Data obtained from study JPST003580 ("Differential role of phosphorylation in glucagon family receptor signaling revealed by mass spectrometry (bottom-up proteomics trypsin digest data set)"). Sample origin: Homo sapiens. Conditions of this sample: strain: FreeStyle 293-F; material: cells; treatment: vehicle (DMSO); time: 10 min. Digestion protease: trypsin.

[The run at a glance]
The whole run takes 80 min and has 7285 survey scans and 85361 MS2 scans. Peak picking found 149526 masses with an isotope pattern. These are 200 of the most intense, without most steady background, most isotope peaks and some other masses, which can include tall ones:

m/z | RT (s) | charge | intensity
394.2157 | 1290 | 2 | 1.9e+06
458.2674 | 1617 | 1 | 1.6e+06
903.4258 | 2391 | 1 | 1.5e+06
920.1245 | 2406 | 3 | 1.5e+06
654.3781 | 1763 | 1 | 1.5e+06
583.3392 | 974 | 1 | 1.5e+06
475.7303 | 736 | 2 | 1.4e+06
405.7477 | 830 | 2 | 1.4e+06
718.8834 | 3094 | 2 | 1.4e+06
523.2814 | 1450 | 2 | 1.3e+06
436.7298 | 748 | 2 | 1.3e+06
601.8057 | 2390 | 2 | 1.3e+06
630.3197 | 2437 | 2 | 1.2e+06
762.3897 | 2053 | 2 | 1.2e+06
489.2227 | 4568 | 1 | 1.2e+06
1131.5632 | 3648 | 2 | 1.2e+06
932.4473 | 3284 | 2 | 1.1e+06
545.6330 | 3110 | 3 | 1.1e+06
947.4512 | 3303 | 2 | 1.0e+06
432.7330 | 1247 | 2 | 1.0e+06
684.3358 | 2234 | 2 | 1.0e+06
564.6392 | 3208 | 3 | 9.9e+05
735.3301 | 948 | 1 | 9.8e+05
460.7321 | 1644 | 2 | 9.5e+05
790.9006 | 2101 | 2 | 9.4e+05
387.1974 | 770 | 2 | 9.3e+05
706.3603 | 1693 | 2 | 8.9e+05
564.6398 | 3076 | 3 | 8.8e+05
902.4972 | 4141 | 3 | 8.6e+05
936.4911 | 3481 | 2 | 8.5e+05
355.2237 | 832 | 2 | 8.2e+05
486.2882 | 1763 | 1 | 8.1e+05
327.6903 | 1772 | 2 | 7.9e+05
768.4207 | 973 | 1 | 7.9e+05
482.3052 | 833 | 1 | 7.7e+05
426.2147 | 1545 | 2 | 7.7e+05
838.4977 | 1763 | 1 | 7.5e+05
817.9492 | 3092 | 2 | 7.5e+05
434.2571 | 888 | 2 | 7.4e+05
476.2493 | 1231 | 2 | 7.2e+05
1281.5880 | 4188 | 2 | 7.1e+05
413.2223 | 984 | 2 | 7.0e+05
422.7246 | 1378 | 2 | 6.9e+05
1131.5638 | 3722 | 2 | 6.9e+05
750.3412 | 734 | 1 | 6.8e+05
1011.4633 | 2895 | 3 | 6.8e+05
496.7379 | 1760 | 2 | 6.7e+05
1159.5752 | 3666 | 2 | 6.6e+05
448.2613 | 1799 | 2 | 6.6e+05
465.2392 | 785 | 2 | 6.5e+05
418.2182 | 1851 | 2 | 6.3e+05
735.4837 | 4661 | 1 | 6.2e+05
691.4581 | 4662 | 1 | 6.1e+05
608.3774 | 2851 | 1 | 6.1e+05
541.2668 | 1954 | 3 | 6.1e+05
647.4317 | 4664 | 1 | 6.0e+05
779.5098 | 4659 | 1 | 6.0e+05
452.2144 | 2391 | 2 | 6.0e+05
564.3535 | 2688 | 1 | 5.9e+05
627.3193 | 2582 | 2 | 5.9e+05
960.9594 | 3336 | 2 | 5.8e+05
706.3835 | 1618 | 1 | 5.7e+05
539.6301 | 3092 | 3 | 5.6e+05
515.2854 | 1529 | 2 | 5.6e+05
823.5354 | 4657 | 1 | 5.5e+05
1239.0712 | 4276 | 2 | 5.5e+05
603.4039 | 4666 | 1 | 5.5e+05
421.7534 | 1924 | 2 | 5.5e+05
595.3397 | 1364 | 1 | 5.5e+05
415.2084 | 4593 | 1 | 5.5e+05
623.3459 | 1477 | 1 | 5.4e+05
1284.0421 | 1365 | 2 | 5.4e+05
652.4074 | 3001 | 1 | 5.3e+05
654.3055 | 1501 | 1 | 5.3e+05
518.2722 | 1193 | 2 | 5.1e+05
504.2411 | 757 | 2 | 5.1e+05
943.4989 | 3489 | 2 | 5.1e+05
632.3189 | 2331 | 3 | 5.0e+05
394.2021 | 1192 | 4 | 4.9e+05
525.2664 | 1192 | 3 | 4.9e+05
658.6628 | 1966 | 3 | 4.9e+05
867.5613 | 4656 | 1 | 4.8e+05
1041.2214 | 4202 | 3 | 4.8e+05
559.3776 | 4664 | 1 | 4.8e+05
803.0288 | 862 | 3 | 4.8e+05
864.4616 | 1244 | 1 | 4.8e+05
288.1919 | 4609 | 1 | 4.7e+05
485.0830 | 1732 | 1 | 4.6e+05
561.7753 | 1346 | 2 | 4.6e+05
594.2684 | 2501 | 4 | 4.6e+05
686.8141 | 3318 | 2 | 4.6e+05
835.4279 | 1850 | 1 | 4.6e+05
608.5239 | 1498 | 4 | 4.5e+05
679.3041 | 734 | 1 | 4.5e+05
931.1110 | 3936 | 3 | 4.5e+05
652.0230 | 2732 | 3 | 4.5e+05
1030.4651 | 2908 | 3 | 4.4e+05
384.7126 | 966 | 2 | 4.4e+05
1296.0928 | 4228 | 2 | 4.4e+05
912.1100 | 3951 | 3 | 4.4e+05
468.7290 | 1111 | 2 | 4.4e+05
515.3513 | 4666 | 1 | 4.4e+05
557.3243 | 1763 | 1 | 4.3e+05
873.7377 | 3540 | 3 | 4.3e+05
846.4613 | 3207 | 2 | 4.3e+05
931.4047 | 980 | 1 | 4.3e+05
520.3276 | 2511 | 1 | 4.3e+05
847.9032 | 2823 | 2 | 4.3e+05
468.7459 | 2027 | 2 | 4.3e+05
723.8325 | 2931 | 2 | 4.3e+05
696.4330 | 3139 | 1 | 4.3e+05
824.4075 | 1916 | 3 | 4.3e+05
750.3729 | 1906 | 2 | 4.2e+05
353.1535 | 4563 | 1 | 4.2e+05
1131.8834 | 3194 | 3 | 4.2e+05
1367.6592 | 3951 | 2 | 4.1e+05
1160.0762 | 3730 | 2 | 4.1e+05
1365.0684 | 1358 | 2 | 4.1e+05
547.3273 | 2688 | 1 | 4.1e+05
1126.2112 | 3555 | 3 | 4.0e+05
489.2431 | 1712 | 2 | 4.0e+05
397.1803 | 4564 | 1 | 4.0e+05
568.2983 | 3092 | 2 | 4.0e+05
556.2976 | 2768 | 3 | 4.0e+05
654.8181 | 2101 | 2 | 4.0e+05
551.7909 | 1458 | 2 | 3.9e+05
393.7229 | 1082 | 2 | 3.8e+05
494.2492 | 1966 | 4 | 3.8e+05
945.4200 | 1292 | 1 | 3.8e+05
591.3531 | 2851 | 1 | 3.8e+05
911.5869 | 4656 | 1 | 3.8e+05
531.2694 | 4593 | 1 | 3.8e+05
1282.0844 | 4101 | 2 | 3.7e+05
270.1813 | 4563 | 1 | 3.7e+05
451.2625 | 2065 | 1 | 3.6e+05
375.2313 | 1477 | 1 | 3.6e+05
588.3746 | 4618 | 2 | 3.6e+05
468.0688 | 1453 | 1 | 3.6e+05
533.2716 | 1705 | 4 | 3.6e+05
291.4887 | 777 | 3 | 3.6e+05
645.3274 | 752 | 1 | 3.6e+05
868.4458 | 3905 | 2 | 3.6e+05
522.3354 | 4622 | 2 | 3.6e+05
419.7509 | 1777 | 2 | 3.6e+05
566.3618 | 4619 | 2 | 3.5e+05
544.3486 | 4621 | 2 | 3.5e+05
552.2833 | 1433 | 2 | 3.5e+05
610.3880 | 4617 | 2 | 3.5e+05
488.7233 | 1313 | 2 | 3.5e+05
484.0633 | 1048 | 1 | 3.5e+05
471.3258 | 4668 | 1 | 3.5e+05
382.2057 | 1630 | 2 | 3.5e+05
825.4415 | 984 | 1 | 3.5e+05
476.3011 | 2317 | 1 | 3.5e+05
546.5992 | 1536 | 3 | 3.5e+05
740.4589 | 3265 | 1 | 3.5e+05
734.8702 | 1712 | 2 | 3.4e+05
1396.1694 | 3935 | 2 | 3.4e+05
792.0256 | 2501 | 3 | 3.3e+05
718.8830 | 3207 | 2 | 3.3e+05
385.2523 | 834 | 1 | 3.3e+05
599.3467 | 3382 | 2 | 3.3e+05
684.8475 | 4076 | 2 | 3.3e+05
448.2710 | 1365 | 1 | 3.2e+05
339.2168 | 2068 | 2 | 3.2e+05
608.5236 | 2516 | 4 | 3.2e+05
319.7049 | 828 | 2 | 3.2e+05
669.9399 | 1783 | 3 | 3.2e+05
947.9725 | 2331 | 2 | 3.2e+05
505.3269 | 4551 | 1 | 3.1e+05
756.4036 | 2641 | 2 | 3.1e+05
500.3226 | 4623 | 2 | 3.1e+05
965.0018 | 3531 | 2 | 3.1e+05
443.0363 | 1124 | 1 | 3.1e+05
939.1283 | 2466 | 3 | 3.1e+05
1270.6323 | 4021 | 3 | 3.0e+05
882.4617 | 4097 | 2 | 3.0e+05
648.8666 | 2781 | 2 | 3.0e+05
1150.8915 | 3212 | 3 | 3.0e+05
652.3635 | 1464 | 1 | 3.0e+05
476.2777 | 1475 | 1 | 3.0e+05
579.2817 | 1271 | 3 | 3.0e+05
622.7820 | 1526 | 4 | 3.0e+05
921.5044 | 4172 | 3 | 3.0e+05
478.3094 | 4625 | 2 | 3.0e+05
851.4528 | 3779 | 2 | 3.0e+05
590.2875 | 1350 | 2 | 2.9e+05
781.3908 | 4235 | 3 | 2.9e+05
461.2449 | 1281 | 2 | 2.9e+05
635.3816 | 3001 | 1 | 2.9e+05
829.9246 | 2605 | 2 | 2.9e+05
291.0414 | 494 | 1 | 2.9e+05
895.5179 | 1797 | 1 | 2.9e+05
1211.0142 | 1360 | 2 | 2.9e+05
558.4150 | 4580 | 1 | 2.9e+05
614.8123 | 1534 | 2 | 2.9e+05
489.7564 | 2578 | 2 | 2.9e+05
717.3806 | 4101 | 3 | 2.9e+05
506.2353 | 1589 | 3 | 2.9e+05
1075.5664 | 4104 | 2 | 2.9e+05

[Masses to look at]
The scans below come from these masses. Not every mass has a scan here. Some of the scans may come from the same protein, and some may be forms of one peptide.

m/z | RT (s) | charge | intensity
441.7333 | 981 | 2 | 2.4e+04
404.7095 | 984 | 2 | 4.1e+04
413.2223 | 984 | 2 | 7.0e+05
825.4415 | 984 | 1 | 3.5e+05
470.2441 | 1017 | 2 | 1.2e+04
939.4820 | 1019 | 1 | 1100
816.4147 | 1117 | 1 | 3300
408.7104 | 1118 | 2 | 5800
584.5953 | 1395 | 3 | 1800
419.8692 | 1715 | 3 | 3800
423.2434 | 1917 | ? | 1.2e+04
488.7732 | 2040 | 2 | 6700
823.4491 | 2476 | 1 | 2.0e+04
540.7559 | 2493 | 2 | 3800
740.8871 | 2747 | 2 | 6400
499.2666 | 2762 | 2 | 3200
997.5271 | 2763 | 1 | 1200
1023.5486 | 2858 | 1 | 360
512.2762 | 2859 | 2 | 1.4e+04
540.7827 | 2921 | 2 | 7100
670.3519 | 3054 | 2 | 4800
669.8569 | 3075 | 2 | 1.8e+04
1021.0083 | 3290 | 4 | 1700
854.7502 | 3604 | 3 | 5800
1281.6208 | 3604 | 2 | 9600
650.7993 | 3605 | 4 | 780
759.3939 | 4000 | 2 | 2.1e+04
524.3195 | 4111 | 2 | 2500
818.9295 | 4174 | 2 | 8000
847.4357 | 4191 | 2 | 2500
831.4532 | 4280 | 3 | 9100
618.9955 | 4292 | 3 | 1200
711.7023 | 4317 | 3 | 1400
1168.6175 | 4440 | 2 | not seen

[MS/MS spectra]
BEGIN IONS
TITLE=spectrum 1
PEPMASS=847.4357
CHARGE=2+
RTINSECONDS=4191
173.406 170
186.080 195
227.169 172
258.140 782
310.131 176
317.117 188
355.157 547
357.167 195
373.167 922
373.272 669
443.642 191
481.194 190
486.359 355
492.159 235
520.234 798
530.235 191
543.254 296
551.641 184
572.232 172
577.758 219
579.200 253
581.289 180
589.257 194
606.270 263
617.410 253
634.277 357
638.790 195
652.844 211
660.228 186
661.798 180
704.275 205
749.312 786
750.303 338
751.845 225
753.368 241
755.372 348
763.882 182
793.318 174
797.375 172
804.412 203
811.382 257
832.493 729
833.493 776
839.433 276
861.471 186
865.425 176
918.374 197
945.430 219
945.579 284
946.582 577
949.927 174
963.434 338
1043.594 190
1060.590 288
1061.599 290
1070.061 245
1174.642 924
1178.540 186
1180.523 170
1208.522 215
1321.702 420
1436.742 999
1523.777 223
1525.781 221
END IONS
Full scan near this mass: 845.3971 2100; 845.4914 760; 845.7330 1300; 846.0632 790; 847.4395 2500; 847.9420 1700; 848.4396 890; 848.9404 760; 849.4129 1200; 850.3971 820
Interpretation: [+57.0215]-LSDFNDITNMLLLK (90%)
Source protein: DNA-dependent protein kinase catalytic subunit (PRKDC, P78527)
Peak annotations: 258.140 b2+; 355.157 b3-H2O+; 373.167 b3+; 373.272 y3+; 486.359 y4+; 520.234 b4+; 617.410 y5+; 634.277 b5+; 652.844 y11-NH3++; 749.312 b6+; 753.368 y13-H2O++; 832.493 y7+; 833.493 y7+ M+1; 945.430 b8-H2O+; 945.579 y8+; 963.434 b8+; 1043.594 y9-NH3+; 1060.590 y9+; 1061.599 y9+ M+1; 1174.642 y10+; 1180.523 a10+; 1208.522 b10+; 1321.702 y11+; 1436.742 y12+; 1523.777 y13+

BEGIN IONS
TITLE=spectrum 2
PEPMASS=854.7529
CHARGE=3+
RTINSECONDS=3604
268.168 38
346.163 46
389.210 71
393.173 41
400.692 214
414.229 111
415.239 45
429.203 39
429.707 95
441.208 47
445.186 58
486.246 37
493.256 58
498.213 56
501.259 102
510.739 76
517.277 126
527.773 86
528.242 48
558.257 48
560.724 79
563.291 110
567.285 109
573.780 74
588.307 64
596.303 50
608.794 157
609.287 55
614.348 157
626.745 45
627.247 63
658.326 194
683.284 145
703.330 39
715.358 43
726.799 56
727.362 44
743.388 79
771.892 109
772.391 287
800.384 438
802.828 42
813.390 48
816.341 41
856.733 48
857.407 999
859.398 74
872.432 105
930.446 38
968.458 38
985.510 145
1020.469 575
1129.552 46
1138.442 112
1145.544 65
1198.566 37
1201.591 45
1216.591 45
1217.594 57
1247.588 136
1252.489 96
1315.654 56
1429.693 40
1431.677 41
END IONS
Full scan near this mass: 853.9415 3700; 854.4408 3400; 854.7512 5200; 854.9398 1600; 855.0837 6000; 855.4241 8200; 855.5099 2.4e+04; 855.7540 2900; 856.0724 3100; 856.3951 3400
Interpretation: ITAQSIEELC[+57.0215]AVNLYGPDAQVDR (99%)
Source protein: DNA-dependent protein kinase catalytic subunit (PRKDC, P78527)
Peak annotations: 268.168 b3-H2O+; 389.210 y3+; 400.692 y7++; 414.229 b4+; 429.203 y8++; 445.186 int C[+57.0215]AVN; 501.259 b5+; 510.739 y9++; 517.277 y4+; 567.285 y10++; 588.307 y5+; 614.348 b6+; 703.330 y6+; 743.388 b7+; 800.384 y7+; 857.407 y8+; 872.432 b8+; 985.510 b9+; 1020.469 y9+; 1145.544 b10+; 1198.566 b11-H2O+; 1216.591 b11+; 1217.594 b11+ M+1; 1247.588 y11+; 1315.654 b12+; 1429.693 b13+

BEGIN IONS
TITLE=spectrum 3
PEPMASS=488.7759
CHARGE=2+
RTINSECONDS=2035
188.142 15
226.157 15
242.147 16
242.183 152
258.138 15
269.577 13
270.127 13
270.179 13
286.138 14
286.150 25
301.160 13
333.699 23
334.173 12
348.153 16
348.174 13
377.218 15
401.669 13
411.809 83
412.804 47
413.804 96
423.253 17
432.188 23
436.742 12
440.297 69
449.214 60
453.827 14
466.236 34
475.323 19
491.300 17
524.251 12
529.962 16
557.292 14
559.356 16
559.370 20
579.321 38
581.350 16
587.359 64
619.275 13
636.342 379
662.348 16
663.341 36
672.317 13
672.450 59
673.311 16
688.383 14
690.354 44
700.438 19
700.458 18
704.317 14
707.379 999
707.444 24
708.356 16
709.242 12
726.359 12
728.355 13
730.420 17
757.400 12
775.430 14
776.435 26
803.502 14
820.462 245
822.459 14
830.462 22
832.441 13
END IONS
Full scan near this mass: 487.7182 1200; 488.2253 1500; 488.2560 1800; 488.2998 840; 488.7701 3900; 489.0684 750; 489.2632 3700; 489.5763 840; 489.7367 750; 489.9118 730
Interpretation: [+57.0215]-VIAGLYQR (85%)
Source protein: DNA-dependent protein kinase catalytic subunit (PRKDC, P78527)
Peak annotations: 242.147 int IAG; 242.183 a2+; 270.179 b2+; 286.150 y2-NH3+; 334.173 int GLY; 449.214 y3-NH3+; 466.236 y3+; 579.321 y4+; 636.342 y5+; 690.354 y6-NH3+; 707.379 y6+; 820.462 y7+

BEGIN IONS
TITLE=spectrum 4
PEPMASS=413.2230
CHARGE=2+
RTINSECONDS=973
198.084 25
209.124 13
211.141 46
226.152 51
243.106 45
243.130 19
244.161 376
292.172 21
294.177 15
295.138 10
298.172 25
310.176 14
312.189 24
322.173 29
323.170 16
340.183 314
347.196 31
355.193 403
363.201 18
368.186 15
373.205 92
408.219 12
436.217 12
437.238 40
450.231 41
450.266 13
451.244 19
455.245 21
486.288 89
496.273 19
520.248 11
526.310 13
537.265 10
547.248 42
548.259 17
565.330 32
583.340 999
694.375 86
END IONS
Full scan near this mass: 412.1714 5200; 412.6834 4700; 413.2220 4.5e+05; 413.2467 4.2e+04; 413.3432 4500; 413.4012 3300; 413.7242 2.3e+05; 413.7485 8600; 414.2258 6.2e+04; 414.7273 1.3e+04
Interpretation: QNPLEPK (98%)
Source protein: Leukocyte immunoglobulin-like receptor subfamily B member 4 (LILRB4, Q8NHJ6) (or a close relative)
Peak annotations: 211.141 int PL; 226.152 y2-H2O+; 243.106 b2+; 243.130 int LE; 244.161 y2+; 292.172 y5++; 322.173 int PLE-H2O; 340.183 int PLE; 355.193 y3-H2O+; 373.205 y3+; 436.217 b4-NH3+; 437.238 int PLEP; 486.288 y4+; 565.330 y5-H2O+; 583.340 y5+

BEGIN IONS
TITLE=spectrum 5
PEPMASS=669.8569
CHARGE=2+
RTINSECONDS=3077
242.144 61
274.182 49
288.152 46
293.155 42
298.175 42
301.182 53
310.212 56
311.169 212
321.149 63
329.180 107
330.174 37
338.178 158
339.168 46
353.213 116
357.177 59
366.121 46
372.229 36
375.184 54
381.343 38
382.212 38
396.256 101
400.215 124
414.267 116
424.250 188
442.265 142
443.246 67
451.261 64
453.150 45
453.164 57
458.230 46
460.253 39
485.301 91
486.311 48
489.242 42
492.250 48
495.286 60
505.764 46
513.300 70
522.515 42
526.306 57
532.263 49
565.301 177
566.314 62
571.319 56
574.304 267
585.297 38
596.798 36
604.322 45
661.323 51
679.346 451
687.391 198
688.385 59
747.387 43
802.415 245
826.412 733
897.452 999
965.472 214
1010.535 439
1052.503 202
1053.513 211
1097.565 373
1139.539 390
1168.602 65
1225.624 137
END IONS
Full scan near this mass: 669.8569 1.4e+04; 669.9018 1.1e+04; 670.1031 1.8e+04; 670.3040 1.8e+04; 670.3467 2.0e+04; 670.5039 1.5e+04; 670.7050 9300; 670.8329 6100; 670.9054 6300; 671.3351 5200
Interpretation: LGASLAFNNIYR (99%)
Source protein: DNA-dependent protein kinase catalytic subunit (PRKDC, P78527)
Peak annotations: 242.144 b3+; 301.182 a4+; 311.169 b4-H2O+; 321.149 y2-NH3+; 329.180 b4+; 338.178 y2+; 414.267 a5+; 424.250 b5-H2O+; 442.265 b5+; 451.261 y3+; 489.242 int FNNI; 495.286 b6-H2O+; 505.764 y8++; 513.300 b6+; 565.301 y4+; 679.346 y5+; 826.412 y6+; 897.452 y7+; 1010.535 y8+; 1097.565 y9+; 1168.602 y10+; 1225.624 y11+

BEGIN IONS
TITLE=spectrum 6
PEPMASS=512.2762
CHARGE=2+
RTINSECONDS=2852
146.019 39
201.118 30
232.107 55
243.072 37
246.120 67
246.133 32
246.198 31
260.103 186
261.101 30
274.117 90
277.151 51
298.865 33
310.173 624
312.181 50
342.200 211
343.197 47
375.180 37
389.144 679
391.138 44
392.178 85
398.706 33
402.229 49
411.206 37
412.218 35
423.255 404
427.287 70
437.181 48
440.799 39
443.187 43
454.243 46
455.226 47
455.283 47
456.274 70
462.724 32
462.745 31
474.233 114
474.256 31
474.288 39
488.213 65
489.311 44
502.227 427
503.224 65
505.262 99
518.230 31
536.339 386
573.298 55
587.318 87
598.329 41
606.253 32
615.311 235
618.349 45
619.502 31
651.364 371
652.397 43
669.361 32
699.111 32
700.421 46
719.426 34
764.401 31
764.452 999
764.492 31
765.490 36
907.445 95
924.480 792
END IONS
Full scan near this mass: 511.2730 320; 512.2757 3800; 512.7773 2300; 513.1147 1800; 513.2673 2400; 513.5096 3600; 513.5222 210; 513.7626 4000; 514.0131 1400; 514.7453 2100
Interpretation: VC[+57.0215]LDIIYK (99%)
Source protein: DNA-dependent protein kinase catalytic subunit (PRKDC, P78527)
Peak annotations: 232.107 a2+; 260.103 b2+; 274.117 int C[+57.0215]L; 277.151 int IY; 310.173 y2+; 342.200 int LDI; 389.144 int C[+57.0215]LD; 423.255 y3+; 455.283 int LDII; 462.745 y7++; 488.213 b4+; 502.227 int C[+57.0215]LDI; 505.262 int DIIY; 536.339 y4+; 651.364 y5+; 764.452 y6+; 907.445 y7-NH3+; 924.480 y7+

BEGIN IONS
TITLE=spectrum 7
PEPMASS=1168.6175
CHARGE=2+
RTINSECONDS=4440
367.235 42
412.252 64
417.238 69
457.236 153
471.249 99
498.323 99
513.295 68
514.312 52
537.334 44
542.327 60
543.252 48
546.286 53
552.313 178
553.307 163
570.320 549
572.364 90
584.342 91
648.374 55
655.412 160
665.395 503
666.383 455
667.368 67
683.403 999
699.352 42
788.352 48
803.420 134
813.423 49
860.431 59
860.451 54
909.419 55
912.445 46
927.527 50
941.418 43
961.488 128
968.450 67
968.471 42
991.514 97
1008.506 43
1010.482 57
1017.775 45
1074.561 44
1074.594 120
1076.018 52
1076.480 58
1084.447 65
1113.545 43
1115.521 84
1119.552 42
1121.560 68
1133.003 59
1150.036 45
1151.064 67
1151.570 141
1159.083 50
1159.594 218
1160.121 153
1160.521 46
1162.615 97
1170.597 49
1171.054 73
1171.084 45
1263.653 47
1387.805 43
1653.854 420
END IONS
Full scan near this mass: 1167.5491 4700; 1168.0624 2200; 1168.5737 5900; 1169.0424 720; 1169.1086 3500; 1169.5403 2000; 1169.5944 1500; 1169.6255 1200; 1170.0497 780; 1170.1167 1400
Interpretation: GQAVTLLPFFTSLTGGSLEELR (90%)
Source protein: DNA-dependent protein kinase catalytic subunit (PRKDC, P78527)
Peak annotations: 417.238 y3+; 457.236 b5+; 542.327 a6+; 546.286 y4+; 552.313 b6-H2O+; 570.320 b6+; 655.412 a7+; 665.395 b7-H2O+; 666.383 b7-NH3+; 683.403 b7+; 803.420 y7+; 860.451 y8+; 927.527 b9+; 961.488 y9+; 1074.561 y10+; 1074.594 b10+; 1159.594 precursor-H2O++; 1160.121 precursor-NH3++; 1653.854 y15+

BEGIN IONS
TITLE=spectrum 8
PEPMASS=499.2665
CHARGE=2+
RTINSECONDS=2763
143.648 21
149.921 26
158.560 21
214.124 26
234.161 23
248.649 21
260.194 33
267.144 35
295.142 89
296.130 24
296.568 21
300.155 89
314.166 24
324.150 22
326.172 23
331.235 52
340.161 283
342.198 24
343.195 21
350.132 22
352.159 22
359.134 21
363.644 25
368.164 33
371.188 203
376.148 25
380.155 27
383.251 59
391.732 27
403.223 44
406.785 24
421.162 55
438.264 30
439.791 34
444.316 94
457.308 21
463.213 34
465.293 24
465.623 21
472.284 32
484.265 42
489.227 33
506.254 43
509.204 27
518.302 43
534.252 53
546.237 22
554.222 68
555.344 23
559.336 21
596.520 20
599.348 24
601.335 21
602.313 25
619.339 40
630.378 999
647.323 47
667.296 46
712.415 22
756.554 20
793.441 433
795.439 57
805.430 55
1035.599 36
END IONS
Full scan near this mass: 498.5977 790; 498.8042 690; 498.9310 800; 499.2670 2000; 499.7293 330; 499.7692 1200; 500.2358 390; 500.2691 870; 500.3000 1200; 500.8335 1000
Interpretation: [+57.0215]-FYGELALK (90%)
Source protein: DNA-dependent protein kinase catalytic subunit (PRKDC, P78527)
Peak annotations: 260.194 y2+; 300.155 int GEL; 331.235 y3+; 340.161 a2+; 350.132 int YGE; 368.164 b2+; 371.188 int GELA; 444.316 y4+; 463.213 int YGEL; 554.222 b4+; 555.344 y5-H2O+; 630.378 y6+; 667.296 b5+; 793.441 y7+

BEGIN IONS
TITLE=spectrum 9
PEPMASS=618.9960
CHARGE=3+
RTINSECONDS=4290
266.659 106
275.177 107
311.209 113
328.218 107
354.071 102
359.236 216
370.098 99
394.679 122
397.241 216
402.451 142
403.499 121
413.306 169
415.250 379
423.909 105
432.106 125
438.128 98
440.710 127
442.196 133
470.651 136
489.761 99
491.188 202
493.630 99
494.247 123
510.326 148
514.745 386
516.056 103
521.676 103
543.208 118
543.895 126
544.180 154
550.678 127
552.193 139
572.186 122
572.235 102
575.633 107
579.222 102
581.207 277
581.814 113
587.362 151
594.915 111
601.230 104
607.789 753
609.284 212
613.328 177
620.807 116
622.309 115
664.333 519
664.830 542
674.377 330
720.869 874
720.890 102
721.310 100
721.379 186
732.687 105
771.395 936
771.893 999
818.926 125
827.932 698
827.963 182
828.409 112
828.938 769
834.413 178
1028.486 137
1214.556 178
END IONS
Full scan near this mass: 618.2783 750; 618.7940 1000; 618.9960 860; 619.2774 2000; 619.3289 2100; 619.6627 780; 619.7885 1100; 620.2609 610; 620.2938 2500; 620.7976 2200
Interpretation: SLLTLLWH[+57.0215]C[+57.0215]SLDALR (90%)
Source protein: DNA-dependent protein kinase catalytic subunit (PRKDC, P78527)
Peak annotations: 328.218 int LLT; 359.236 y3+; 397.241 b4-H2O+; 415.250 b4+; 494.247 int LWH[+57.0215]; 510.326 b5-H2O+; 514.745 y8++; 587.362 y5+; 607.789 y9++; 613.328 precursor-NH3+++; 664.333 y10++; 664.830 y10++ M+1; 674.377 y6+; 720.869 y11++; 771.395 y12++; 771.893 y12++ M+1; 818.926 y13-H2O++; 827.932 y13++; 834.413 y7+; 1028.486 y8+; 1214.556 y9+

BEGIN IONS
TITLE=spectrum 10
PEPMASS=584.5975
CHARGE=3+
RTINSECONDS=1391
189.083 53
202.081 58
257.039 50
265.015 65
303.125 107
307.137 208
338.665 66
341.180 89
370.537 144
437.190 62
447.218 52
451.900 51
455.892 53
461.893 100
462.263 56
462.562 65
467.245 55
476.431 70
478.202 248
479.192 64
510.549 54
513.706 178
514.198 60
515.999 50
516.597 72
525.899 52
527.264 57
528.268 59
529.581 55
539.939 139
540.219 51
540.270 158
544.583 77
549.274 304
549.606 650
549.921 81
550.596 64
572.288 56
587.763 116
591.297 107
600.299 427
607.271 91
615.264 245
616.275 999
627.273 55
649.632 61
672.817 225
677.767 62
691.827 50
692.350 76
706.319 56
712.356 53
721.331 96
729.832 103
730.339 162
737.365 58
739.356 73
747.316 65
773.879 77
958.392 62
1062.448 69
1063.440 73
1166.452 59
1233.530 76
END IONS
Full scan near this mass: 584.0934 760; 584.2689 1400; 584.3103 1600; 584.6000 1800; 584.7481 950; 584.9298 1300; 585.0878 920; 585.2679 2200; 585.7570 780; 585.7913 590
Interpretation: TSNIGLSM[+57.0215]EFHGNC[+57.0215]K (25%); alternatively TSNIGLSME[+57.0215]FHGNC[+57.0215]K (10%)
The fragments leave the site open.
Source protein: Exportin-4 (XPO4, Q9C0E2), if the peptide is right
Peak annotations (first sequence): 189.083 b2+; 303.125 b3+; 307.137 y2+; 437.190 y7-H2O++; 478.202 y4+; 540.219 y8++; 615.264 y5+; 1166.452 y9+

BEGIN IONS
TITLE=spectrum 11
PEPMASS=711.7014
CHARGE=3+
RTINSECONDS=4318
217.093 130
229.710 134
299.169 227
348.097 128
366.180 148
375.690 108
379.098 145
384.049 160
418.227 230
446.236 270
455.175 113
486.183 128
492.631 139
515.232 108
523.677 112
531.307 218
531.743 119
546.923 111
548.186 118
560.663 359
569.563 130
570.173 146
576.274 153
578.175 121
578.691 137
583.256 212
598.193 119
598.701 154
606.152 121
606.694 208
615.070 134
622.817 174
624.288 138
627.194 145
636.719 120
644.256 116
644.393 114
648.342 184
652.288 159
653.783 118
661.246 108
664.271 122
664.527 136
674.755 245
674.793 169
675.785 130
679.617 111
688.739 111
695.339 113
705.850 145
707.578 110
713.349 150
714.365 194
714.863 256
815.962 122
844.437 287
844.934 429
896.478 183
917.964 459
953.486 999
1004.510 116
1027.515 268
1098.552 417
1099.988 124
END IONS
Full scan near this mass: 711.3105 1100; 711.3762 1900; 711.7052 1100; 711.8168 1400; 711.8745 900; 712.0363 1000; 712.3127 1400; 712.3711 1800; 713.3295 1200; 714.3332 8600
Interpretation: [+57.0215]-AVAFFLESIAMHDIIAAEK (70%)
Source protein: DNA-dependent protein kinase catalytic subunit (PRKDC, P78527), if the peptide is right
Peak annotations: 299.169 b3+; 366.180 int AFF; 418.227 y4+; 446.236 b4+; 531.307 y5+; 644.393 y6+; 705.850 y13-NH3++; 714.365 y13++; 714.863 y13++ M+1; 844.437 y15++; 844.934 y15++ M+1; 896.478 y8+; 917.964 y16++; 953.486 y17++; 1027.515 y9+; 1098.552 y10+

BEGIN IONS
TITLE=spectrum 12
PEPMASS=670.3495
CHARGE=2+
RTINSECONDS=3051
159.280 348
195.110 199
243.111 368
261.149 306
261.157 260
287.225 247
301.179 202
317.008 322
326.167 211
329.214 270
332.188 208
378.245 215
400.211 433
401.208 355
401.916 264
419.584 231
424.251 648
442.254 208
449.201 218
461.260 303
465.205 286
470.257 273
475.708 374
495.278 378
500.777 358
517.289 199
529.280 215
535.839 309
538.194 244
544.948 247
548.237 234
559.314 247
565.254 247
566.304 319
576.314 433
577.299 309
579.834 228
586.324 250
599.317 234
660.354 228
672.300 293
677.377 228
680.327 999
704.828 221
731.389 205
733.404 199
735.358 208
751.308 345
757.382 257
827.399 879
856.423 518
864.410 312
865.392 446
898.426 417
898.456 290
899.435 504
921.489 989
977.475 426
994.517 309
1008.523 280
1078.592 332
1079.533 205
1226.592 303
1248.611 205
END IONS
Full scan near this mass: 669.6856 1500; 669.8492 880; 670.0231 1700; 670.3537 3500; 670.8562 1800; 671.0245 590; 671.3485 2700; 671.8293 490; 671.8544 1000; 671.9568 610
Interpretation: LGASLAFNN[+0.9840]IYR (50%); alternatively LGASLAFN[+0.9840]NIYR (25%)
The fragments leave the site open.
Source protein: DNA-dependent protein kinase catalytic subunit (PRKDC, P78527), if the peptide is right
Peak annotations (first sequence): 424.251 b5-H2O+; 442.254 b5+; 566.304 y4+; 660.354 b7+; 680.327 y5+; 757.382 b8-NH3+; 827.399 y6+; 898.456 y7+; 994.517 y8-NH3+; 1226.592 y11+

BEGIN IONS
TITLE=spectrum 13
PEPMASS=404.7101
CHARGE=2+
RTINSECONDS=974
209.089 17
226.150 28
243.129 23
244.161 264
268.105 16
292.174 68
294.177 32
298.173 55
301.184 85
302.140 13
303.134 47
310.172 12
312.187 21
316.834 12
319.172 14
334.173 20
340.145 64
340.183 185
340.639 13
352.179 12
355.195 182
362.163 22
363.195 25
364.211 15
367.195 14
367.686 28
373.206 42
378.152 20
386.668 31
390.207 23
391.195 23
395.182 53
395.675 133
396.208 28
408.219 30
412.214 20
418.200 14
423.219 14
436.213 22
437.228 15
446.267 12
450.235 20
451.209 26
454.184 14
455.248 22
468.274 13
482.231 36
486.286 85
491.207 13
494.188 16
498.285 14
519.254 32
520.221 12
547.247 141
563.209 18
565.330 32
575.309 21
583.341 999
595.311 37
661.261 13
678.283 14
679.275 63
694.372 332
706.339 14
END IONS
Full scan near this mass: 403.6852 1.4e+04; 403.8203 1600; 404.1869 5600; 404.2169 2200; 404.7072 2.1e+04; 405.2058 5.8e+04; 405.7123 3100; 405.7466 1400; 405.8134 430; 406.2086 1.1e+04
Against scan 4, this peptide measures about 17.03 Da lighter. Recurring here: scan 4's y2+, y3+, y4+, y5+ and y5++.
Interpretation: [-17.0265]-QNPLEPK (98%)
Source protein: Leukocyte immunoglobulin-like receptor subfamily B member 4 (LILRB4, Q8NHJ6) (or a close relative)
Peak annotations: 244.161 y2+; 292.174 y5++; 340.183 y6-H2O++; 355.195 y3-H2O+; 373.206 y3+; 408.219 a4+; 418.200 b4-H2O+; 436.213 b4+; 468.274 y4-H2O+; 486.286 y4+; 547.247 b5-H2O+; 565.330 y5-H2O+; 583.341 y5+

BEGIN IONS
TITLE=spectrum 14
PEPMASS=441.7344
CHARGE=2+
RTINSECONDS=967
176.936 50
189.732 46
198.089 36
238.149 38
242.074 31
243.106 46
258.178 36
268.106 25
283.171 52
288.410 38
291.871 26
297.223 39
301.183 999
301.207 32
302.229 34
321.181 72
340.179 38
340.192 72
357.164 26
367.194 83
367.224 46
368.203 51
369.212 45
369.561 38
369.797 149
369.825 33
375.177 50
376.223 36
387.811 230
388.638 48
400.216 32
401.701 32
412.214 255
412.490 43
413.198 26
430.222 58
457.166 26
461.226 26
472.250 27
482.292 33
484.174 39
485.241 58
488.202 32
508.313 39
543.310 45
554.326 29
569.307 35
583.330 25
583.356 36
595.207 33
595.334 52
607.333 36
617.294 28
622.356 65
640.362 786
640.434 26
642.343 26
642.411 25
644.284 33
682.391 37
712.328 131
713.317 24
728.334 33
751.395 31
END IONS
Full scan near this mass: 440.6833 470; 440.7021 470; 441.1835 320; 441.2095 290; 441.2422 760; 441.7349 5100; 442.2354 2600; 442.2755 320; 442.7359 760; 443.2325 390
Interpretation: unassigned

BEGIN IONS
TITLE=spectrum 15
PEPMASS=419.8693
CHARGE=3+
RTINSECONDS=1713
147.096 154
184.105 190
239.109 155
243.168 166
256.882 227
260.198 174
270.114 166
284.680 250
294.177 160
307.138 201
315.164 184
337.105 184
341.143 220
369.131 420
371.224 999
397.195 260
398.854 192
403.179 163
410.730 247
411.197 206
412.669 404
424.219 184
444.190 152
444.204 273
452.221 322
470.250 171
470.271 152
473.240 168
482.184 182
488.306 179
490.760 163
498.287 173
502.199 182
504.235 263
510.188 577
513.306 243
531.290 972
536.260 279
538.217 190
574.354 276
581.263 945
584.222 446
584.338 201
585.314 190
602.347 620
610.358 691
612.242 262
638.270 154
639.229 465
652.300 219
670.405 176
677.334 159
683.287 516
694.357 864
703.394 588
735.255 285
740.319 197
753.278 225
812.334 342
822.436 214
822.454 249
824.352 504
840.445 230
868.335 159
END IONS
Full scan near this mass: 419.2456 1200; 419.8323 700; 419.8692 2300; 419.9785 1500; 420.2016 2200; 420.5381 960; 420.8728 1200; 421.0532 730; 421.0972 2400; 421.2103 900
Interpretation: WC[+57.0215]AHTNVELK (99%)
Source protein: DNA-dependent protein kinase catalytic subunit (PRKDC, P78527)
Peak annotations: 243.168 y2-NH3+; 260.198 y2+; 315.164 int TNV; 369.131 int C[+57.0215]AH; 371.224 y3-H2O+; 444.204 int TNVE; 452.221 int HTNV; 488.306 y4+; 536.260 y9++; 584.338 y5-H2O+; 585.314 y5-NH3+; 602.347 y5+; 703.394 y6+; 753.278 b6-NH3+; 822.454 y7-H2O+; 840.445 y7+

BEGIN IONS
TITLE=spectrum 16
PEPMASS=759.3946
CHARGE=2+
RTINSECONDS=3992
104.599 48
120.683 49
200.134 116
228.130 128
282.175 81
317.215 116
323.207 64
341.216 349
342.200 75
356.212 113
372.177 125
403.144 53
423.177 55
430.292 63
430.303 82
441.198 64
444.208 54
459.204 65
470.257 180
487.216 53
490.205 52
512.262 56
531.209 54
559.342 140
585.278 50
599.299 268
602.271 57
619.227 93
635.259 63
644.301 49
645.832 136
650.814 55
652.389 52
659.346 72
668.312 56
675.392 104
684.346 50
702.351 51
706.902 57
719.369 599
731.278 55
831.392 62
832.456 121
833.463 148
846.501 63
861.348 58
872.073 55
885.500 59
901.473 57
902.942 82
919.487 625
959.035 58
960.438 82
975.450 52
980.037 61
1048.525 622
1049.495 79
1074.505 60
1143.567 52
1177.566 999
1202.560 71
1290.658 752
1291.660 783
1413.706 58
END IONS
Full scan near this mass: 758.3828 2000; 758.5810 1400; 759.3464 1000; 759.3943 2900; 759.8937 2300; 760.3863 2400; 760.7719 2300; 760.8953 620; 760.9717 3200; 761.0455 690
Interpretation: NILEESLC[+57.0215]ELVAK (99%)
Source protein: DNA-dependent protein kinase catalytic subunit (PRKDC, P78527)
Peak annotations: 200.134 a2+; 228.130 b2+; 317.215 y3+; 323.207 b3-H2O+; 341.216 b3+; 342.200 int ELV; 372.177 int LEE; 430.303 y4+; 459.204 int LEES; 470.257 b4+; 559.342 y5+; 599.299 b5+; 645.832 y11++; 668.312 b6-H2O+; 702.351 y6-NH3+; 719.369 y6+; 832.456 y7+; 901.473 y8-H2O+; 919.487 y8+; 1048.525 y9+; 1177.566 y10+; 1290.658 y11+; 1291.660 y11+ M+1

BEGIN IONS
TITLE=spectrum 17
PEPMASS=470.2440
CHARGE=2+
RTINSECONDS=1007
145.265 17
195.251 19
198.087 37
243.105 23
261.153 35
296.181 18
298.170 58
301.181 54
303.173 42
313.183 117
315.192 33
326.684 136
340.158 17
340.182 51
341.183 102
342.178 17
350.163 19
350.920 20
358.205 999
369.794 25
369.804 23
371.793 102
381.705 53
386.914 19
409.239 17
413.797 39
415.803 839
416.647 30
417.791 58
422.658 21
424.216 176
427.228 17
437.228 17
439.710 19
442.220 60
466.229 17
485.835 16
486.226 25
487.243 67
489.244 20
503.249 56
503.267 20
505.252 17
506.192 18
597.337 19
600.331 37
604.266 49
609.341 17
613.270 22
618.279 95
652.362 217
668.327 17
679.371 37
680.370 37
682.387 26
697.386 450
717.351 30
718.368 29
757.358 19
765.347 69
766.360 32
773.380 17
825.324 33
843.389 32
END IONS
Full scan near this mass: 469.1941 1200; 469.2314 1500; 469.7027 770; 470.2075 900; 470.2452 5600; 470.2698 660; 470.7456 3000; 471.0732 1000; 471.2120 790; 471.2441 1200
Relative to scan 4, the neutral mass is about 114.04 Da heavier. Shared peaks include that scan's b2+. Moved by the same mass: scan 4's y2+ to 358.205 (y3+ here), y3+ to 487.243 (y4+ here), y4+ to 600.331 (y5+ here), y5+ to 697.386 (y6+ here).
Interpretation: QNPLEPKN (95%)
Source protein: Leukocyte immunoglobulin-like receptor subfamily B member 4 (LILRB4, Q8NHJ6) (or a close relative)
Peak annotations: 243.105 b2+; 261.153 y2+; 340.158 b3+; 340.182 int PLE; 341.183 y3-NH3+; 358.205 y3+; 487.243 y4+; 600.331 y5+; 679.371 y6-H2O+; 697.386 y6+

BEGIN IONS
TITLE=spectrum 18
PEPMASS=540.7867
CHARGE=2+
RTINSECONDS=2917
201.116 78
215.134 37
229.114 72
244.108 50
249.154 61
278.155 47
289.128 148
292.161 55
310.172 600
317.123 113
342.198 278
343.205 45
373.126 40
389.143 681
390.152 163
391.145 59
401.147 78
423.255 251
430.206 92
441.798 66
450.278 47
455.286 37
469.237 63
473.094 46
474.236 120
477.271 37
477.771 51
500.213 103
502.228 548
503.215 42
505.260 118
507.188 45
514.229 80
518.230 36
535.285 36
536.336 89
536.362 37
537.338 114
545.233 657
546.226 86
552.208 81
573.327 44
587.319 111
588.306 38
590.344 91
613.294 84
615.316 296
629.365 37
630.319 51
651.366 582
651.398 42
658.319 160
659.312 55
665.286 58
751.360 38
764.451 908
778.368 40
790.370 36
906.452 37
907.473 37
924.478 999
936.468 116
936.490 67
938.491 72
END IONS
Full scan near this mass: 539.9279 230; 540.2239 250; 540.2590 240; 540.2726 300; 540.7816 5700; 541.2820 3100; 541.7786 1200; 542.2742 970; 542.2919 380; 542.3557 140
Compared with scan 6, this peptide measures about 57.02 Da heavier. The peaks in common include scan 6's y2+, y3+, y4+, y5+, y6+ and y7+. Shifted by that mass: that scan's b2+ to 317.123, b4+ to 545.233.
Interpretation: [+57.0215]-VC[+57.0215]LDIIYK (90%)
Source protein: DNA-dependent protein kinase catalytic subunit (PRKDC, P78527)
Peak annotations: 229.114 int LD; 289.128 a2+; 292.161 y2-H2O+; 310.172 y2+; 317.123 b2+; 342.198 int LDI; 389.143 int C[+57.0215]LD; 423.255 y3+; 430.206 b3+; 502.228 int C[+57.0215]LDI; 505.260 int DIIY; 536.336 y4+; 545.233 b4+; 630.319 a5+; 651.366 y5+; 658.319 b5+; 764.451 y6+; 906.452 y7-H2O+; 924.478 y7+

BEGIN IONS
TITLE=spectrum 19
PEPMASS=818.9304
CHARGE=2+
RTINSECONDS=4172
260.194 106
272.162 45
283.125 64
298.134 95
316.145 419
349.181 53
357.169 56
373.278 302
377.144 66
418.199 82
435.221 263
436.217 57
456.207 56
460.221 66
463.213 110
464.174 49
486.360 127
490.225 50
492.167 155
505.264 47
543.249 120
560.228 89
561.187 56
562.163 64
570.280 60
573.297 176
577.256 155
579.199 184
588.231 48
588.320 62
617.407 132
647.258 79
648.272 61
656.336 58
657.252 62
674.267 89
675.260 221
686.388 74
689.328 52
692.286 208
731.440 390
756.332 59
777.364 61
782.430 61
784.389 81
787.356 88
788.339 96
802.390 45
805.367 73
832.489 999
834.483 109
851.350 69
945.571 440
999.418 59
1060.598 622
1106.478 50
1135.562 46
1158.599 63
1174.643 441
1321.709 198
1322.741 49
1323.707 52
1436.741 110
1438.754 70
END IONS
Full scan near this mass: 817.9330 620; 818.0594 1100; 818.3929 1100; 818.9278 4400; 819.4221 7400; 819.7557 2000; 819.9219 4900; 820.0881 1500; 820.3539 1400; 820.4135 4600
Against scan 1, this peptide measures about 57.01 Da lighter. Recurring here: scan 1's y4+, y5+, y7+, y8+, y9+, y10+, y11+ and y12+. Shifted by that mass: scan 1's b4+ to 463.213, b5+ to 577.256, b6+ to 692.286.
Interpretation: LSDFNDITNMLLLK (99%)
Source protein: DNA-dependent protein kinase catalytic subunit (PRKDC, P78527)
Peak annotations: 260.194 y2+; 298.134 b3-H2O+; 316.145 b3+; 373.278 y3+; 377.144 int DFN; 435.221 a4+; 460.221 int ITNM; 463.213 b4+; 464.174 int SDFN; 486.360 y4+; 490.225 int FNDI; 492.167 int DFND; 560.228 b5-NH3+; 577.256 b5+; 617.407 y5+; 674.267 b6-H2O+; 675.260 b6-NH3+; 692.286 b6+; 731.440 y6+; 787.356 b7-H2O+; 788.339 b7-NH3+; 805.367 b7+; 832.489 y7+; 945.571 y8+; 1060.598 y9+; 1174.643 y10+; 1321.709 y11+; 1436.741 y12+

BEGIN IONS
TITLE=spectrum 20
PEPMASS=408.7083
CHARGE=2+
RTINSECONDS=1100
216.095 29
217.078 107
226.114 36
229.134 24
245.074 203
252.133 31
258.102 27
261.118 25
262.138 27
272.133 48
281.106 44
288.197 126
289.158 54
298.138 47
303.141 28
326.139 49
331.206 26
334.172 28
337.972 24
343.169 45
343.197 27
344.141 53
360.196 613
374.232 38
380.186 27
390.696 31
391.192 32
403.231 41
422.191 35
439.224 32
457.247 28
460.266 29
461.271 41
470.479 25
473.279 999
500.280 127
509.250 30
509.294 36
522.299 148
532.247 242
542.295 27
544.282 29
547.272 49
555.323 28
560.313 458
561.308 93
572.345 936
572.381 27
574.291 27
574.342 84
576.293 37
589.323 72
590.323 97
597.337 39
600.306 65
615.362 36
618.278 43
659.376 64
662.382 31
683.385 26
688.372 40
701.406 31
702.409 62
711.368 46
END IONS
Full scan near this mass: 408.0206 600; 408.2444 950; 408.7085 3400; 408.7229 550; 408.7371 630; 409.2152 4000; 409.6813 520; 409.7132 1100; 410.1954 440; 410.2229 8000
Interpretation: DEVLANR (99%)
Source protein: DNA-dependent protein kinase catalytic subunit (PRKDC, P78527)
Peak annotations: 217.078 a2+; 245.074 b2+; 272.133 y2-NH3+; 289.158 y2+; 343.169 y3-NH3+; 344.141 b3+; 360.196 y3+; 473.279 y4+; 555.323 y5-NH3+; 572.345 y5+; 683.385 y6-H2O+

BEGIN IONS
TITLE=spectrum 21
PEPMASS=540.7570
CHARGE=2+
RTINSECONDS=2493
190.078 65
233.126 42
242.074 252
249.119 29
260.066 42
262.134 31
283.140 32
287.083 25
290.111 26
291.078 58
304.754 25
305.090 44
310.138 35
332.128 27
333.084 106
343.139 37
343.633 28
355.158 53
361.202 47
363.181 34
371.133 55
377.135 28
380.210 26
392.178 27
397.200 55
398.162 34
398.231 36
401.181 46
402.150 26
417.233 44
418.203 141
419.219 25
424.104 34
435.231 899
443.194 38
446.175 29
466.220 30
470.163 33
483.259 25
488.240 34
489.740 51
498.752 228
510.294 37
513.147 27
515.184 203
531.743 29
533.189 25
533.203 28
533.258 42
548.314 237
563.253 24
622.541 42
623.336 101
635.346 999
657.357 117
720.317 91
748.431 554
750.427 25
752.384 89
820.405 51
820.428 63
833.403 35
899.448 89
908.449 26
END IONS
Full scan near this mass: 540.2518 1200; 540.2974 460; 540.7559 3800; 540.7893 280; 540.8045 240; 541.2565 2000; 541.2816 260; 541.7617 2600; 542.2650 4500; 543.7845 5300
Interpretation: [+57.0215]-DC[+57.0215]LSIPYR (85%)
Source protein: DNA-dependent protein kinase catalytic subunit (PRKDC, P78527)
Peak annotations: 305.090 a2+; 333.084 b2+; 418.203 y3-NH3+; 435.231 y3+; 446.175 b3+; 515.184 b4-H2O+; 531.743 precursor-H2O++; 533.203 b4+; 548.314 y4+; 635.346 y5+; 748.431 y6+; 908.449 y7+

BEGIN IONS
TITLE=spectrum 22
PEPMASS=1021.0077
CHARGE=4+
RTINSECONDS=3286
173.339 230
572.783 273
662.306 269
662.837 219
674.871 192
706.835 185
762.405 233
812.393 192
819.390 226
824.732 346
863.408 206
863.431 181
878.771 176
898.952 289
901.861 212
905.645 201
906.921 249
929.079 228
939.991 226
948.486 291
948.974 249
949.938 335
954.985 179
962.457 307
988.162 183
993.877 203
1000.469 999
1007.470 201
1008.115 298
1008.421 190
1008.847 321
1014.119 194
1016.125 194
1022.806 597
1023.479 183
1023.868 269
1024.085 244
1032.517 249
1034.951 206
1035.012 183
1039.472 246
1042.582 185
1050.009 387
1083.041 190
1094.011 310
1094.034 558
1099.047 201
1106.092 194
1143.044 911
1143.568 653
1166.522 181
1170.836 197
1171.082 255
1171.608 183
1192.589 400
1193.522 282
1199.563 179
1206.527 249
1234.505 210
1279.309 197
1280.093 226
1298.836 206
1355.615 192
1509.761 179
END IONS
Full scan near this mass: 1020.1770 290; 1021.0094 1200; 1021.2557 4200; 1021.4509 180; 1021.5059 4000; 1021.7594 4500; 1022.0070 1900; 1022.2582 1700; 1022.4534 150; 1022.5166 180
Interpretation: TFPSVRQSSGLYSLSSVVSVTSSSQPVTC[+57.0215]NVAHPATNTK (60%)
Peak annotations: 706.835 y13++; 762.405 b14++; 819.390 y15++; 898.952 b17++; 939.991 b18-NH3++; 948.486 b18++; 949.938 y18++; 1000.469 y19++; 1032.517 b20-H2O++; 1050.009 y20++; 1083.041 b21-H2O++; 1143.044 y22++; 1143.568 b11-NH3+; 1192.589 y23++; 1509.761 y14+

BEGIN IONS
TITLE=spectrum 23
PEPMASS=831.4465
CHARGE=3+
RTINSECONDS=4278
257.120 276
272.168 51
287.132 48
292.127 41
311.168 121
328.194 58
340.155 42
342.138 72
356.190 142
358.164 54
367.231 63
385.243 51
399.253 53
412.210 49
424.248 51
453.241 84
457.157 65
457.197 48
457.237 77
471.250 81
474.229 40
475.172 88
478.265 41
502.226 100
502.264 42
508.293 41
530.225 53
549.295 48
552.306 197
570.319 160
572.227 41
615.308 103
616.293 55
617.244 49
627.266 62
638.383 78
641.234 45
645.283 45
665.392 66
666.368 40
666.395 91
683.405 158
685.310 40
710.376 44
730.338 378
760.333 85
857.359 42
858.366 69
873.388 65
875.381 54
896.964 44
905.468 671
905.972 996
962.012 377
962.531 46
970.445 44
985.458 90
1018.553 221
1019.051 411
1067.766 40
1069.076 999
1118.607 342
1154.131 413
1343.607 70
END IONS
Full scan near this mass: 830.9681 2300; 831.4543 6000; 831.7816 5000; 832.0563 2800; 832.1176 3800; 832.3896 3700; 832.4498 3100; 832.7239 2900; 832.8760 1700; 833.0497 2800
Compared with scan 7, this peptide measures about 156.10 Da heavier. The peaks in common include that scan's b5+, b6+ and b7+.
Interpretation: GQAVTLLPFFTSLTGGSLEELRR (90%)
Source protein: DNA-dependent protein kinase catalytic subunit (PRKDC, P78527)
Peak annotations: 257.120 b3+; 328.194 a4+; 356.190 b4+; 385.243 int AVTL; 457.237 b5+; 552.306 b6-H2O+; 570.319 b6+; 665.392 b7-H2O+; 666.368 b7-NH3+; 683.405 b7+; 896.964 y16-NH3++; 905.468 y16++; 905.972 y16++ M+1; 962.012 y17++; 1018.553 y18++; 1019.051 y18++ M+1; 1069.076 y19++; 1118.607 y20++; 1154.131 y21++

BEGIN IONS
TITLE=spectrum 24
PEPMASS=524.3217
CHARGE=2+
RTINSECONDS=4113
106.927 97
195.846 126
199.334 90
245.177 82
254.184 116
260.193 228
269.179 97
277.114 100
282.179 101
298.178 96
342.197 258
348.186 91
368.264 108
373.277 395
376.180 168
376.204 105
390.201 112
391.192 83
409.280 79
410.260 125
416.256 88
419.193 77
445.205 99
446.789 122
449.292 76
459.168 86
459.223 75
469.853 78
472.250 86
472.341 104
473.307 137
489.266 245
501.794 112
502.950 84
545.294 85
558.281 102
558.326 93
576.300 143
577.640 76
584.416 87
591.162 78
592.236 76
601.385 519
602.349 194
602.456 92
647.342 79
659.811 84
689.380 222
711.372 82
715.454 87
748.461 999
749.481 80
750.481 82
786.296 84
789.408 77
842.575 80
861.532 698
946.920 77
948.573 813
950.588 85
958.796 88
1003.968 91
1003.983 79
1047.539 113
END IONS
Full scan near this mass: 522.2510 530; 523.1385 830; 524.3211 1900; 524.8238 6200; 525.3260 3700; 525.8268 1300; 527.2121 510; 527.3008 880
Interpretation: VSLFEVLLK (99%)
Source protein: DNA-dependent protein kinase catalytic subunit (PRKDC, P78527)
Peak annotations: 260.193 y2+; 277.114 int FE; 282.179 b3-H2O+; 342.197 int EVL; 348.186 int SLF; 373.277 y3+; 376.180 int FEV; 390.201 int LFE; 472.341 y4+; 489.266 int LFEV; 558.281 b5-H2O+; 576.300 b5+; 601.385 y5+; 748.461 y6+; 861.532 y7+; 948.573 y8+

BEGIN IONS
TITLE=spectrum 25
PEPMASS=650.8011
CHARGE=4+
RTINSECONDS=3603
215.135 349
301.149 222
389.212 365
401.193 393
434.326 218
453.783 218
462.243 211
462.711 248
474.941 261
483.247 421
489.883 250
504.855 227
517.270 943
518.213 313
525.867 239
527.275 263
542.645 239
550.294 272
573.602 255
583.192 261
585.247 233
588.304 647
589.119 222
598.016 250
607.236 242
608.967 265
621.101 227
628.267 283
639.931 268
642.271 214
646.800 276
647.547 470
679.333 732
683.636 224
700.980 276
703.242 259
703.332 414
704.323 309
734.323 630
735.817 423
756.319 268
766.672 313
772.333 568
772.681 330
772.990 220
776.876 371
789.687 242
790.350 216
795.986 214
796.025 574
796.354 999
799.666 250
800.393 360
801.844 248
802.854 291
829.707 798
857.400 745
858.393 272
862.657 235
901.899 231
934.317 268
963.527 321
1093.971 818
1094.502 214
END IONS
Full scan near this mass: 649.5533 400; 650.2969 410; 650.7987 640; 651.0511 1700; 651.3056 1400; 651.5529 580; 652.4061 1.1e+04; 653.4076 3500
Interpretation: ITAQSIEELC[+57.0215]AVNLYGPDAQVDR and a calcium ion in place of two protons (+37.947 Da), position not fixed by the fragments (40%)
Source protein: DNA-dependent protein kinase catalytic subunit (PRKDC, P78527), if the peptide is right
Peak annotations: 215.135 b2+; 301.149 int TAQ; 389.212 y3+; 483.247 b5-H2O+; 517.270 y4+; 588.304 y5+; 703.332 y6+; 800.393 y7+; 857.400 y8+; 1093.971 y19++

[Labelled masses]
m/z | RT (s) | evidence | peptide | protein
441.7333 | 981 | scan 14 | unknown | -
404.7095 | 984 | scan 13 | [-17.0265]-QNPLEPK | LILRB4 (or a close relative)
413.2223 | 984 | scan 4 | QNPLEPK | LILRB4 (or a close relative)
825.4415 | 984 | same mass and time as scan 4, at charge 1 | QNPLEPK | LILRB4 (or a close relative)
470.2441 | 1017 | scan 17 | QNPLEPKN | LILRB4 (or a close relative)
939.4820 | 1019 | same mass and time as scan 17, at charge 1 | QNPLEPKN | LILRB4 (or a close relative)
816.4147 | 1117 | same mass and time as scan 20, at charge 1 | DEVLANR | PRKDC
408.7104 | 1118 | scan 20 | DEVLANR | PRKDC
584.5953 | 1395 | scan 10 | TSNIGLSM[+57.0215]EFHGNC[+57.0215]K (only a guess) | XPO4, if the peptide is right
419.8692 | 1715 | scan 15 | WC[+57.0215]AHTNVELK | PRKDC
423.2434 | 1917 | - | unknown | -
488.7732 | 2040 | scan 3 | [+57.0215]-VIAGLYQR | PRKDC
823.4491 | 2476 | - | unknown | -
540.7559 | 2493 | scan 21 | [+57.0215]-DC[+57.0215]LSIPYR | PRKDC
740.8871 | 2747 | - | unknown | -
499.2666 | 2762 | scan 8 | [+57.0215]-FYGELALK | PRKDC
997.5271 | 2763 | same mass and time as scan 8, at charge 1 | [+57.0215]-FYGELALK | PRKDC
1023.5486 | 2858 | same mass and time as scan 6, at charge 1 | VC[+57.0215]LDIIYK | PRKDC
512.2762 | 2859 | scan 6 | VC[+57.0215]LDIIYK | PRKDC
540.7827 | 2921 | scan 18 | [+57.0215]-VC[+57.0215]LDIIYK | PRKDC
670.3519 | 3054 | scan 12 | LGASLAFNN[+0.9840]IYR (only a guess) | PRKDC, if the peptide is right
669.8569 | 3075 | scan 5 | LGASLAFNNIYR | PRKDC
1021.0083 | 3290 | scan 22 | TFPSVRQSSGLYSLSSVVSVTSSSQPVTC[+57.0215]NVAHPATNTK (uncertain) | -
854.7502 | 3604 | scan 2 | ITAQSIEELC[+57.0215]AVNLYGPDAQVDR | PRKDC
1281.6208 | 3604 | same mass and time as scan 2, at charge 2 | ITAQSIEELC[+57.0215]AVNLYGPDAQVDR | PRKDC
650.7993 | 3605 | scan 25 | ITAQSIEELC[+57.0215]AVNLYGPDAQVDR + a calcium ion in place of two protons (+37.947 Da) (site open) (only a guess) | PRKDC, if the peptide is right
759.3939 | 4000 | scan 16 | NILEESLC[+57.0215]ELVAK | PRKDC
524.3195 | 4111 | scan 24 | VSLFEVLLK | PRKDC
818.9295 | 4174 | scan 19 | LSDFNDITNMLLLK | PRKDC
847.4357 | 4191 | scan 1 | [+57.0215]-LSDFNDITNMLLLK | PRKDC
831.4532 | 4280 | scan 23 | GQAVTLLPFFTSLTGGSLEELRR | PRKDC
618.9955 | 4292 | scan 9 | SLLTLLWH[+57.0215]C[+57.0215]SLDALR | PRKDC
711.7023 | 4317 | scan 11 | [+57.0215]-AVAFFLESIAMHDIIAAEK (uncertain) | PRKDC, if the peptide is right
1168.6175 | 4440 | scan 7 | GQAVTLLPFFTSLTGGSLEELR | PRKDC

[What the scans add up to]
- Scans 1, 2, 3, 5, 6, 7, 8, 9, 15, 16, 18, 19, 20, 21, 23 and 24: 14 peptides of DNA-dependent protein kinase catalytic subunit (PRKDC, P78527). These scans cover residues 156-163, 291-309, 1076-1087, 1423-1445, 1690-1712, 1823-1837, 2208-2214, 2247-2254, 2335-2347, 2434-2441, 3373-3380 and 3656-3669 of its 4128 residues. Scans 11, 12 and 25 may belong here too.
- Scans 4, 13 and 17: 2 peptides of Leukocyte immunoglobulin-like receptor subfamily B member 4 (LILRB4, Q8NHJ6). These scans cover residues 72-79 of its 448 residues. Each could also come from a close relative.